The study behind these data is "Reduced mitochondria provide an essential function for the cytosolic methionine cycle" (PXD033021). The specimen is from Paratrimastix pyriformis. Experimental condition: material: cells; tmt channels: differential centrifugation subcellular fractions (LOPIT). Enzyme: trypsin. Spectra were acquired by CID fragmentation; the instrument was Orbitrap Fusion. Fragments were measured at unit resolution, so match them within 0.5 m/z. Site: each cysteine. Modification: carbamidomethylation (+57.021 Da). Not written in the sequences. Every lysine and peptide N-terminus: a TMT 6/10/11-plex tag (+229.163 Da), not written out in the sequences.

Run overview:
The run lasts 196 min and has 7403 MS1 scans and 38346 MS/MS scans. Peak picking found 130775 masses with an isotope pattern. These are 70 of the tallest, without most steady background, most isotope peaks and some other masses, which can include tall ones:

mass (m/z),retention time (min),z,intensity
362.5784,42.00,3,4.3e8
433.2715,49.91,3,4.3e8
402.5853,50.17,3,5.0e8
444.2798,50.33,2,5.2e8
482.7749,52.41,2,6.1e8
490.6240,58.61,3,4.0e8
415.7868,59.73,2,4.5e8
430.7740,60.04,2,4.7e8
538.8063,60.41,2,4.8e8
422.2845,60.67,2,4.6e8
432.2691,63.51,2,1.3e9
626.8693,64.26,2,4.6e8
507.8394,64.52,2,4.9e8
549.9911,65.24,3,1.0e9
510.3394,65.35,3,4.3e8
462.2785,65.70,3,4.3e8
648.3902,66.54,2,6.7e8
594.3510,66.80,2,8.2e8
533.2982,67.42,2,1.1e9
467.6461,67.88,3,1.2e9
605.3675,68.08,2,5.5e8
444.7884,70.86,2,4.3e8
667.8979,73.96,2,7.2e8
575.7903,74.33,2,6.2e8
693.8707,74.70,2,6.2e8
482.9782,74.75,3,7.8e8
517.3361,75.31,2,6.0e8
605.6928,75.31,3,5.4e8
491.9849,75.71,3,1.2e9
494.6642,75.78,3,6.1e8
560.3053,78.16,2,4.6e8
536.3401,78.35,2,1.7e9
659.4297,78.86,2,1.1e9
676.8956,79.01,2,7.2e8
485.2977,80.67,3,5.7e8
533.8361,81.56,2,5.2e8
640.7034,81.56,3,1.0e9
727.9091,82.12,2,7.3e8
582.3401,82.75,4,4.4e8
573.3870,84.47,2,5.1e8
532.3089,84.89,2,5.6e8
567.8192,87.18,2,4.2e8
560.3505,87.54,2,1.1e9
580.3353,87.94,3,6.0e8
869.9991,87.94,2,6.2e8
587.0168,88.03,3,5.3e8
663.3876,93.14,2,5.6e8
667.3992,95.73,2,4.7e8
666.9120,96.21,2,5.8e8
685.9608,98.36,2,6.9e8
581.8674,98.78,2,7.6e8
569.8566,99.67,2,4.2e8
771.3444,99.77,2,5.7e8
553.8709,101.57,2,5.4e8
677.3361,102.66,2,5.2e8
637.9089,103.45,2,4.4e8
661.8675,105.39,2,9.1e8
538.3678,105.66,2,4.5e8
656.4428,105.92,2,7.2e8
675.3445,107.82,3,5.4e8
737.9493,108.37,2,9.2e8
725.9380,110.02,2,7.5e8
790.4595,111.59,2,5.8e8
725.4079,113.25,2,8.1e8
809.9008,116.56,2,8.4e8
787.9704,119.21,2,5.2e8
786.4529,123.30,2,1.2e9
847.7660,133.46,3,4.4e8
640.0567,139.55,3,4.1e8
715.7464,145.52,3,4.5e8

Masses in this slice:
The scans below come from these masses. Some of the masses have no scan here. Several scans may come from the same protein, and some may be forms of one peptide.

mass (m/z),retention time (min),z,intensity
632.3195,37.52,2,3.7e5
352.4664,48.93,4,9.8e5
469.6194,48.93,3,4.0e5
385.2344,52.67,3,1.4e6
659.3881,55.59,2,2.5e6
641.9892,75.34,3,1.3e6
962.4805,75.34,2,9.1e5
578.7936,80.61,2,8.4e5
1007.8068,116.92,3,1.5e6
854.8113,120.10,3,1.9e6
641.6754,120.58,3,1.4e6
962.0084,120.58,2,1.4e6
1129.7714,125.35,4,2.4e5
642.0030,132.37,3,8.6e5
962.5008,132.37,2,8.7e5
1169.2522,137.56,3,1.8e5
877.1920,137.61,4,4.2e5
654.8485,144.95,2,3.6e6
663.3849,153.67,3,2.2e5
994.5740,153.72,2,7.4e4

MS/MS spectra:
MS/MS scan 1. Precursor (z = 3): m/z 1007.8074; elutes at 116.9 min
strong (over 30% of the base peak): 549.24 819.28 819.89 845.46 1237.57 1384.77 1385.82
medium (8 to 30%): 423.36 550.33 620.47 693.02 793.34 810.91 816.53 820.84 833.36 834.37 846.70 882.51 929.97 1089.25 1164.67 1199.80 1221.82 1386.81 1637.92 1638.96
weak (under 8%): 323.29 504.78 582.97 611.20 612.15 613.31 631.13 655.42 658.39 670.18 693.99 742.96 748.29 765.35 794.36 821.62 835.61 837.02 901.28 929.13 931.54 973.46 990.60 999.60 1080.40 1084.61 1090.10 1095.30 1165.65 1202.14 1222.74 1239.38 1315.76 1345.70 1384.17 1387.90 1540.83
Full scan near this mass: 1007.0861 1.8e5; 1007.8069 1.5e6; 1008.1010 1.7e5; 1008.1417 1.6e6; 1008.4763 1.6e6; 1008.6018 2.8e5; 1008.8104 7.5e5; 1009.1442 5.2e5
Best candidate: YGYGYPAYGYPPQGSYYPQAPYGGR, 99%
Matched peaks: 549.24 y5; 620.47 y6 +A; 748.29 y7 +Q; 845.46 y8 +P; 423.36 y8++; 504.78 y9++ +Y; 1315.76 y12 +GSY; 658.39 y12++; 1540.83 y14 +PQ; 1637.92 y15 +P; 819.89 y15++; 901.28 y16++ +Y; 1095.30 y20++; 833.36 b5; 1164.67 b8 +PAY; 1221.82 b9 +G; 1384.77 b10 +Y; 693.02 b10++; 882.51 b14++; 1089.25 b17++ +SYY; 1237.57 b20++ +PQA; 990.60 y9-H2O; 816.53 b5-NH3; 550.33 y5 M+1; 834.37 b5 M+1; 1165.65 b8 M+1; 1222.74 b9 M+1; 1385.82 b10 M+1; 1638.96 y15 M+1

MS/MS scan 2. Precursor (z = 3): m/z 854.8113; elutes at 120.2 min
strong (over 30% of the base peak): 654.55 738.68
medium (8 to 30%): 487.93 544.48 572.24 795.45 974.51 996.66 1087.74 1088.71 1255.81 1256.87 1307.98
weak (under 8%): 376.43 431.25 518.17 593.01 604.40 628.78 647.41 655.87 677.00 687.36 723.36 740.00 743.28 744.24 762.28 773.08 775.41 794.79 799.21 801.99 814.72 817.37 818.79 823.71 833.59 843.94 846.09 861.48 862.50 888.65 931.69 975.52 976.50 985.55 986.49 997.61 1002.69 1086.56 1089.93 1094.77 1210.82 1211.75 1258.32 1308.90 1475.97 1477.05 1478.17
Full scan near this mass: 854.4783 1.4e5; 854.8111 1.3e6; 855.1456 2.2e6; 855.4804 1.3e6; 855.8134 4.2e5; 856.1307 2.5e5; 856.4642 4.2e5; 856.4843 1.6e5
Best candidate: SDGDTGVILPAPPQPIQEAAK, 99%
Matched peaks: 376.43 y1 +K; 1307.98 y10; 654.55 y10++; 1475.97 y12 +PA; 738.68 y12++; 795.45 y13++ +L; 861.48 b7; 974.51 b8 +I; 487.93 b8++; 1087.74 b9 +L; 544.48 b9++; 593.01 b10++ +P; 1255.81 b11 +A; 862.50 b7 M+1; 975.52 b8 M+1; 1088.71 b9 M+1; 1308.90 y10 M+1; 1477.05 y12 M+1

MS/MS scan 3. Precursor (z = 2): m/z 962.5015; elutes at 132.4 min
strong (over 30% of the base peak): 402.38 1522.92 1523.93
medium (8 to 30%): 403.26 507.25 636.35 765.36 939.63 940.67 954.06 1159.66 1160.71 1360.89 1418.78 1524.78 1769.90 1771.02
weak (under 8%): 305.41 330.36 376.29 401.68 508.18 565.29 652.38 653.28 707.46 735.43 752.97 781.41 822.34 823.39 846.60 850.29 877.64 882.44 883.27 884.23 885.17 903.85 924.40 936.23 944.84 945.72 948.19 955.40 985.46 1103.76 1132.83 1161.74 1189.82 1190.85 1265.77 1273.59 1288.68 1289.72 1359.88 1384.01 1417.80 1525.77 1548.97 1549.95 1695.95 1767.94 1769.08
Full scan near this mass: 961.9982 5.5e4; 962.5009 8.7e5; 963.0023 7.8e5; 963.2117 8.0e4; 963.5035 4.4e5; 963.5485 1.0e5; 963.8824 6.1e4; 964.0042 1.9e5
Best candidate: GN[Deamidated]YSLGYGFVEMK, 95%
Matched peaks: 376.29 y1 +K; 507.25 y2 +M; 636.35 y3 +E; 735.43 y4 +V; 882.44 y5 +F; 939.63 y6 +G; 1159.66 y8 +GY; 1359.88 y10 +SL; 1522.92 y11 +Y; 402.38 b2 +GN[Deamidated]; 565.29 b3 +Y; 652.38 b4 +S; 765.36 b5 +L; 822.34 b6 +G; 985.46 b7 +Y; 1288.68 b10 +GFV; 1417.80 b11 +E; 403.26 b2 M+1; 508.18 y2 M+1

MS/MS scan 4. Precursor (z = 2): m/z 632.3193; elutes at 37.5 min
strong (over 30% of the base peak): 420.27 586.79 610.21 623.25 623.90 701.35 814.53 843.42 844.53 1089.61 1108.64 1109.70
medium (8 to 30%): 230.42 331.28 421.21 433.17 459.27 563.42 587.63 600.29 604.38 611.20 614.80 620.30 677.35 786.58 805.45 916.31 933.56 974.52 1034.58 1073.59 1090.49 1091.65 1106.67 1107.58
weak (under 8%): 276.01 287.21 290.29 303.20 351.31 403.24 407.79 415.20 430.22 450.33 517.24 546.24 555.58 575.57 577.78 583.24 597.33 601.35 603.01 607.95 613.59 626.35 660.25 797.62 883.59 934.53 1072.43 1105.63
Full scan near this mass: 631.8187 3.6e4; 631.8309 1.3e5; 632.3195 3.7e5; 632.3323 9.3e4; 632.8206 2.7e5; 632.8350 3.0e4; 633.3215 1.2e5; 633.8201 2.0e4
Best candidate: TQQNLCDR, 99%
Matched peaks: 290.29 y2 +DR; 450.33 y3 +C; 563.42 y4 +L; 677.35 y5 +N; 805.45 y6 +Q; 403.24 y6++; 933.56 y7 +Q; 331.28 b1 +T; 459.27 b2 +Q; 701.35 b4 +QN; 814.53 b5 +L; 974.52 b6 +C; 1089.61 b7 +D; 433.17 y3-NH3; 546.24 y4-NH3; 660.25 y5-NH3; 797.62 b5-NH3; 1072.43 b7-NH3; 303.20 a1; 786.58 a5; 623.25 parent-H2O++; 934.53 y7 M+1; 1090.49 b7 M+1

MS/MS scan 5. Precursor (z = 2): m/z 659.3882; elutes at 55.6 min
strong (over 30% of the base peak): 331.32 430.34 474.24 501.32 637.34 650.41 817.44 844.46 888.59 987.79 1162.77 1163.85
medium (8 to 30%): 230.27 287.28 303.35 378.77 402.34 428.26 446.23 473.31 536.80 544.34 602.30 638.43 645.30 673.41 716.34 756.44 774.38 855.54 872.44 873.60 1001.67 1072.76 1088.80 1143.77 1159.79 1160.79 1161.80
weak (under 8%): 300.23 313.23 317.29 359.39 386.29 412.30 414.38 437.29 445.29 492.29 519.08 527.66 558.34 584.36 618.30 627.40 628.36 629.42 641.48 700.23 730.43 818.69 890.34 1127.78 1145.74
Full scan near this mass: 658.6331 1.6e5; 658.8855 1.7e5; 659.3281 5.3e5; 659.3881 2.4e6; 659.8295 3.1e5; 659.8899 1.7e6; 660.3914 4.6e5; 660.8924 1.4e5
Best candidate: TVATATVQAAR, 99%
Matched peaks: 317.29 y3 +AAR; 445.29 y4 +Q; 544.34 y5 +V; 645.30 y6 +T; 716.34 y7 +A; 817.44 y8 +T; 888.59 y9 +A; 987.79 y10 +V; 331.32 b1 +T; 430.34 b2 +V; 501.32 b3 +A; 602.30 b4 +T; 673.41 b5 +A; 774.38 b6 +T; 873.60 b7 +V; 1001.67 b8 +Q; 1072.76 b9 +A; 1143.77 b10 +A; 300.23 y3-NH3; 428.26 y4-NH3; 627.40 y6-H2O; 628.36 y6-NH3; 412.30 b2-H2O; 584.36 b4-H2O; 756.44 b6-H2O; 855.54 b7-H2O; 303.35 a1; 402.34 a2; 473.31 a3; 650.41 parent-H2O++; 629.42 y6-NH3 M+1

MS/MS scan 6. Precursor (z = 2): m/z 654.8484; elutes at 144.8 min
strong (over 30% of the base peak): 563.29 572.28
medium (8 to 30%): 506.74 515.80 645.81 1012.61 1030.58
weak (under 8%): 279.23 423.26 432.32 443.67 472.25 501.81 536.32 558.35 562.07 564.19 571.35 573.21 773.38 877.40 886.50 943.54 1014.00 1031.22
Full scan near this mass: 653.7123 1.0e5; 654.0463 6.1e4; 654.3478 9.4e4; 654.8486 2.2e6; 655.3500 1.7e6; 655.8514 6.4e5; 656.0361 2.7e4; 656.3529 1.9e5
Best candidate: TTPDELGSLF, 99%
Matched peaks: 279.23 y2 +LF; 423.26 y4 +GS; 536.32 y5 +L; 432.32 b2 +TT; 773.38 b5 +PDE; 886.50 b6 +L; 943.54 b7 +G; 1030.58 b8 +S; 1012.61 b8-H2O; 645.81 parent-H2O++

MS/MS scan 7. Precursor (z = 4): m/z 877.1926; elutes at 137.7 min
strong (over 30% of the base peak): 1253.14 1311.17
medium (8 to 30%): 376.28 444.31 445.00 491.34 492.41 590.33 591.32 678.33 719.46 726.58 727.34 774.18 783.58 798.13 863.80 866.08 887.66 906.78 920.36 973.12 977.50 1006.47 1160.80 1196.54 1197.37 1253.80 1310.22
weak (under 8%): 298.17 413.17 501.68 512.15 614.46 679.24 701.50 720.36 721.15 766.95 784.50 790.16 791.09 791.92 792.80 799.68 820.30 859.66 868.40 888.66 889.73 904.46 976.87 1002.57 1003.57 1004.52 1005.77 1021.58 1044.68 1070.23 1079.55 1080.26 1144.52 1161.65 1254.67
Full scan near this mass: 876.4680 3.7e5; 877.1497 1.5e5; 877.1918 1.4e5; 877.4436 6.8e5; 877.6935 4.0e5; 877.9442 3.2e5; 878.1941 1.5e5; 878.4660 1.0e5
Best candidate: YEGVLVDVNPLAACHCEYALDPAEVDK, 99%
Matched peaks: 376.28 y1 +K; 491.34 y2 +D; 590.33 y3 +V; 719.46 y4 +E; 887.66 y6 +PA; 444.31 y6++; 1002.57 y7 +D; 1144.52 y18++; 678.33 b4; 866.08 b14++; 1160.80 b18++; 1196.54 b19++ +A; 1310.22 b21++ +LD; 701.50 y4-H2O; 492.41 y2 M+1; 591.32 y3 M+1; 679.24 b4 M+1; 1003.57 y7 M+1

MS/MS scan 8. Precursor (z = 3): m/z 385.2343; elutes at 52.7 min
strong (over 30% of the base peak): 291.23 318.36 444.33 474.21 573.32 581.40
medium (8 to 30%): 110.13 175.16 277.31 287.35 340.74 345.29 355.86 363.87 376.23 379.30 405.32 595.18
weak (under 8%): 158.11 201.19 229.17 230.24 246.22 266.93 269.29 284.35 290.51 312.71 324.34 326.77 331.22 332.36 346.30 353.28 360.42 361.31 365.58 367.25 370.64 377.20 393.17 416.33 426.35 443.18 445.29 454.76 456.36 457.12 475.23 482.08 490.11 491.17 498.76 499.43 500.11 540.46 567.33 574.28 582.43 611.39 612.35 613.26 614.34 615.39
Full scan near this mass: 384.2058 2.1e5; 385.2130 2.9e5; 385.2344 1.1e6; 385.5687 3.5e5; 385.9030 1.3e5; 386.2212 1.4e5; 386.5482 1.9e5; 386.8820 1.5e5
Best candidate: TIHVEVAR, 99%
Matched peaks: 175.16 y1 +R; 246.22 y2 +A; 345.29 y3 +V; 474.21 y4 +E; 573.32 y5 +V; 287.35 y5++; 355.86 y6++ +H; 331.22 b1 +T; 444.33 b2 +I; 581.40 b3 +H; 291.23 b3++; 340.74 b4++ +V; 405.32 b5++ +E; 426.35 b2-H2O; 416.33 a2; 379.30 parent-H2O+++; 110.13 immonium H; 445.29 b2 M+1; 475.23 y4 M+1; 574.28 y5 M+1; 582.43 b3 M+1

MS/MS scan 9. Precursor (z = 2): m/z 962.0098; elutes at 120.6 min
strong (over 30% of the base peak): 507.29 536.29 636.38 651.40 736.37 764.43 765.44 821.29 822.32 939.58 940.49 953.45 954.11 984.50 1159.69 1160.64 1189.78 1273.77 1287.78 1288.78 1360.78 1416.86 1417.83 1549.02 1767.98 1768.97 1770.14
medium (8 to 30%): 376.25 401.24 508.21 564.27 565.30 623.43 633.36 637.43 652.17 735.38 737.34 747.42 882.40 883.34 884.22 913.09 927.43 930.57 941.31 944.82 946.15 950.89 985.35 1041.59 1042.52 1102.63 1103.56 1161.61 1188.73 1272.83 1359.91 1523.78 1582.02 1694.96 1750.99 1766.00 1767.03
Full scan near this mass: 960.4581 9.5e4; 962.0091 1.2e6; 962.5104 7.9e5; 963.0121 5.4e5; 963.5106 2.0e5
Against scan 3, the neutral mass is about 0.98 Da lighter. Recurring here: scan 3's y1, y2, y3, y4, y5, y6, y8 and y10.
Best candidate: GNYSLGYGFVEMK, 99%
Matched peaks: 376.25 y1 +K; 507.29 y2 +M; 636.38 y3 +E; 735.38 y4 +V; 882.40 y5 +F; 939.58 y6 +G; 1102.63 y7 +Y; 1159.69 y8 +G; 1272.83 y9 +L; 1359.91 y10 +S; 401.24 b2 +GN; 564.27 b3 +Y; 651.40 b4 +S; 764.43 b5 +L; 984.50 b7 +GY; 1041.59 b8 +G; 1188.73 b9 +F; 1287.78 b10 +V; 1416.86 b11 +E; 633.36 b4-H2O; 747.42 b5-NH3; 536.29 a3; 623.43 a4; 953.45 parent-H2O++; 508.21 y2 M+1; 637.43 y3 M+1; 940.49 y6 M+1; 985.35 b7 M+1; 1042.52 b8 M+1; 1103.56 y7 M+1

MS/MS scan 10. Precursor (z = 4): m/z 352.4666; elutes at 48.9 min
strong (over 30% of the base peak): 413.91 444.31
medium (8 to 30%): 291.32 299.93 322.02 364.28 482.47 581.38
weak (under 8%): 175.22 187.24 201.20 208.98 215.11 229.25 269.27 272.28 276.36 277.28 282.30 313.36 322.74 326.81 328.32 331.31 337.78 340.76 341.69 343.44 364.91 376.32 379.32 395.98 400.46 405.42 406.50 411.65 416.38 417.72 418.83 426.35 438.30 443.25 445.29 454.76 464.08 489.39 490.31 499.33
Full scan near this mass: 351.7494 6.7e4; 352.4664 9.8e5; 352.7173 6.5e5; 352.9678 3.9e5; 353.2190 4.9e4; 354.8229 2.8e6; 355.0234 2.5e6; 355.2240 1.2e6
Compared with scan 8, this peptide measures about 253.16 Da heavier. The peaks in common include that scan's b1, b2, b3, b4++ and y1. Shifted by that mass, divided by the ion's charge: scan 8's y5++ to 413.91 (y7++ here), y6++ to 482.47 (y8++ here).
Best candidate: TIHVEVARPR, 99%
Matched peaks: 175.22 y1 +R; 272.28 y2 +P; 299.93 y5++ +VAR; 364.28 y6++ +E; 413.91 y7++ +V; 482.47 y8++ +H; 322.02 y8+++; 331.31 b1 +T; 444.31 b2 +I; 581.38 b3 +H; 340.76 b4++ +V; 426.35 b2-H2O; 416.38 a2; 291.32 b3++ or y5-NH3++; 445.29 b2 M+1

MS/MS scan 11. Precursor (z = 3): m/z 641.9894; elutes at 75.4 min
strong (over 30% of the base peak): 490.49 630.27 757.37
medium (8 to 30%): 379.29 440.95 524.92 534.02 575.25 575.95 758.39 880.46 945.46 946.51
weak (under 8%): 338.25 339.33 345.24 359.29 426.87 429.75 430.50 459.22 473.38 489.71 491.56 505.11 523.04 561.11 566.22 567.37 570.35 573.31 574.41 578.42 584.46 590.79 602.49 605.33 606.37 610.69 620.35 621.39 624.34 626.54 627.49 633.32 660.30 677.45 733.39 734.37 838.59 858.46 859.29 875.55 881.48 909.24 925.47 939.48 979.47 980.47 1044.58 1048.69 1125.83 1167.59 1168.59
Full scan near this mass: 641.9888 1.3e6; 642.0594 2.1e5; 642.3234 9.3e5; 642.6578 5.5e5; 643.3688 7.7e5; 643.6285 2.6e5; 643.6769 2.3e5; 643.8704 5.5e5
Best candidate: GTACGGFVSTPSGGGGGLR, 99%
Matched peaks: 345.24 y3 +GLR; 573.31 y7; 757.37 y9 +PS; 379.29 y9++; 858.46 y10 +T; 429.75 y10++; 945.46 y11 +S; 473.38 y11++; 1044.58 y12 +V; 523.04 y12++; 880.46 b7; 440.95 b7++; 979.47 b8 +V; 490.49 b8++; 534.02 b9++ +S; 1167.59 b10 +T; 584.46 b10++; 524.92 b9-H2O++; 575.25 b10-H2O++; 758.39 y9 M+1; 859.29 y10 M+1; 881.48 b7 M+1; 980.47 b8 M+1

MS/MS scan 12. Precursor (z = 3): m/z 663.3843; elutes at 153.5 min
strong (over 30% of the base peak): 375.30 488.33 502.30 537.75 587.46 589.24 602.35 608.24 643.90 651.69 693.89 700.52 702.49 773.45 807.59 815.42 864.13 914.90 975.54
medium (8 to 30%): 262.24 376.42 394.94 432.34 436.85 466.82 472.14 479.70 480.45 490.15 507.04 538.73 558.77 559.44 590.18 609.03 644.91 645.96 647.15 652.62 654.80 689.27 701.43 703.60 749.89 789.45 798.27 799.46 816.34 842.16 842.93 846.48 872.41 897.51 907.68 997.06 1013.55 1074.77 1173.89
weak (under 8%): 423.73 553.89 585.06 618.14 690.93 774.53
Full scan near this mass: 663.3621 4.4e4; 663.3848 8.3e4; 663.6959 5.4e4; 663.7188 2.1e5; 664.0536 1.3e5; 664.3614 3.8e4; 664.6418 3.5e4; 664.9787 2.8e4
Best candidate: LFAEVGEVVNVNIISR, 99%
Matched peaks: 262.24 y2 +SR; 375.30 y3 +I; 488.33 y4 +I; 602.35 y5 +N; 815.42 y7 +NV; 1013.55 y9 +VV; 749.89 y14++; 490.15 b2 +LF; 789.45 b5 +AEV; 846.48 b6 +G; 423.73 b6++; 975.54 b7 +E; 1074.77 b8 +V; 537.75 b8++; 587.46 b9++ +V; 693.89 b11++ +NV; 807.59 b13++ +NI; 864.13 b14++ +I; 907.68 b15++ +S; 816.34 y7 M+1

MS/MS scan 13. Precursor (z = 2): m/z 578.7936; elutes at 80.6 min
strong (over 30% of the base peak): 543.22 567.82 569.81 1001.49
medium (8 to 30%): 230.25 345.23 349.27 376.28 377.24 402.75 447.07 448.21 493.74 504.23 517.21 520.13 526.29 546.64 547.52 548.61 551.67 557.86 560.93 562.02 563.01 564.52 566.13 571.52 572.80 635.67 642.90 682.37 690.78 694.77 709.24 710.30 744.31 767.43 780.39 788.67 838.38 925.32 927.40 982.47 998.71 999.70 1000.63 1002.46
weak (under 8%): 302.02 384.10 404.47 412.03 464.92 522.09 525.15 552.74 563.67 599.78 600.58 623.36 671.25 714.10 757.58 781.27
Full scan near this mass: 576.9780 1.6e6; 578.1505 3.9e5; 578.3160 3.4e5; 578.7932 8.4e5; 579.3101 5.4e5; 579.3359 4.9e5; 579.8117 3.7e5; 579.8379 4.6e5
Best candidate: FAMMGASGR, 90%
Matched peaks: 447.07 y5; 709.24 y7 +MM; 780.39 y8 +A; 377.24 b1 +F; 448.21 b2 +A; 710.30 b4 +MM; 767.43 b5 +G; 838.38 b6 +A; 925.32 b7 +S; 982.47 b8 +G; 302.02 y3-NH3; 349.27 a1; 682.37 a4; 569.81 parent-H2O++; 781.27 y8 M+1

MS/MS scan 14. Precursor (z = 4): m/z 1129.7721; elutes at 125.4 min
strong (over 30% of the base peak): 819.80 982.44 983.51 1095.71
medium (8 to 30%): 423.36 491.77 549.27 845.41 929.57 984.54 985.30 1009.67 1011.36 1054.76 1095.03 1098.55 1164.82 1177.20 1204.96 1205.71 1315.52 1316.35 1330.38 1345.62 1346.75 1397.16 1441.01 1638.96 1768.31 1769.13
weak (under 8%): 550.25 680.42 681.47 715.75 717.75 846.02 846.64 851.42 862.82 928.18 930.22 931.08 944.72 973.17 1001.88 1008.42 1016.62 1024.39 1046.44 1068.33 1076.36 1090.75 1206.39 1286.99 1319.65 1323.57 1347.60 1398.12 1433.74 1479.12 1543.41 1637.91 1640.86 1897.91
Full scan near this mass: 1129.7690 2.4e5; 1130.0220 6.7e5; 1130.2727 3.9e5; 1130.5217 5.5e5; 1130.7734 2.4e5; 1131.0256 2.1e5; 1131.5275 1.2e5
Best candidate: GAPPQGNMPPQQ[Deamidated]GAYYGYGYPAYGYPPQGSYYPQAPYGGR, 35%; alternatively GAPPQGNMPPQ[Deamidated]QGAYYGYGYPAYGYPPQGSYYPQAPYGGR, 35%; alternatively GAPPQGNMPPQQGAYYGYGYPAYGYPPQ[Deamidated]GSYYPQAPYGGR, 5%
Same sequence; the site is what is uncertain.
Matched peaks (best match): 549.27 y5; 845.41 y8 +PQA; 423.36 y8++; 1008.42 y9 +Y; 1315.52 y12 +GSY; 1637.91 y15 +PPQ; 819.80 y15++; 929.57 y17++ +GY; 1011.36 y18++ +Y; 1046.44 y19++ +A; 1095.03 y20++ +P; 1204.96 y22++ +GY; 680.42 b5; 851.42 b7 +GN; 982.44 b8 +M; 491.77 b8++; 1433.74 b12; 1054.76 b18++; 1164.82 b20++ +GY; 1330.38 b23++ +PAY; 550.25 y5 M+1; 1316.35 y12 M+1

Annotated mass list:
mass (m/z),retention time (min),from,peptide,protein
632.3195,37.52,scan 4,TQQNLCDR,Dead deah box helicase (A0ABQ8UQE9)
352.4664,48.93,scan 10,TIHVEVARPR,Glycine-rich RNA binding protein (A0ABQ8U990)
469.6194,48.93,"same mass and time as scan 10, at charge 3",TIHVEVARPR,Glycine-rich RNA binding protein (A0ABQ8U990)
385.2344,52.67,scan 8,TIHVEVAR,Glycine-rich RNA binding protein (A0ABQ8U990)
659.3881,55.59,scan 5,TVATATVQAAR,Dead deah box helicase (A0ABQ8UQE9)
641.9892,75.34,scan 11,GTACGGFVSTPSGGGGGLR,Dead deah box helicase (A0ABQ8UQE9)
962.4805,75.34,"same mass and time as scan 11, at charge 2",GTACGGFVSTPSGGGGGLR,Dead deah box helicase (A0ABQ8UQE9)
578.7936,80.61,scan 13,FAMMGASGR,Dead deah box helicase (A0ABQ8UQE9)
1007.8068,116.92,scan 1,YGYGYPAYGYPPQGSYYPQAPYGGR,Glycine-rich RNA binding protein (A0ABQ8U990)
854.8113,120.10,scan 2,SDGDTGVILPAPPQPIQEAAK,Dead deah box helicase (A0ABQ8UQE9)
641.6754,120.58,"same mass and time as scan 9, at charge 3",GNYSLGYGFVEMK,Glycine-rich RNA binding protein (A0ABQ8U990)
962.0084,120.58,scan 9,GNYSLGYGFVEMK,Glycine-rich RNA binding protein (A0ABQ8U990)
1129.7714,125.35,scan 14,GAPPQGNMPPQQ[Deamidated]GAYYGYGYPAYGYPPQGSYYPQAPYGGR (only a guess),"Glycine-rich RNA binding protein (A0ABQ8U990), if the peptide is right"
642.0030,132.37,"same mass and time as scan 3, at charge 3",GN[Deamidated]YSLGYGFVEMK,Glycine-rich RNA binding protein (A0ABQ8U990)
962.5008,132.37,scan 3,GN[Deamidated]YSLGYGFVEMK,Glycine-rich RNA binding protein (A0ABQ8U990)
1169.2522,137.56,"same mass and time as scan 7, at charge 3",YEGVLVDVNPLAACHCEYALDPAEVDK,Dead deah box helicase (A0ABQ8UQE9)
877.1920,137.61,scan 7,YEGVLVDVNPLAACHCEYALDPAEVDK,Dead deah box helicase (A0ABQ8UQE9)
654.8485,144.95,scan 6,TTPDELGSLF,Glycine-rich RNA binding protein (A0ABQ8U990)
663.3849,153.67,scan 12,LFAEVGEVVNVNIISR,Glycine-rich RNA binding protein (A0ABQ8U990)
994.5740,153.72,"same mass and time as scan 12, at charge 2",LFAEVGEVVNVNIISR,Glycine-rich RNA binding protein (A0ABQ8U990)

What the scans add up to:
- Scans 1, 3, 6, 8, 9, 10 and 12: 6 peptides of Glycine-rich RNA binding protein (PAPYR_9071, A0ABQ8U990). These scans cover residues 297-333, 354-363 and 403-427 of its 547 residues. Scan 14 may belong here too.
- Scans 2, 4, 5, 7, 11 and 13: 6 peptides of Dead deah box helicase (PAPYR_3135, A0ABQ8UQE9). These scans cover residues 1198-1208, 1487-1505, 1938-1945, 2428-2463 and 2899-2919 of its 3163 residues.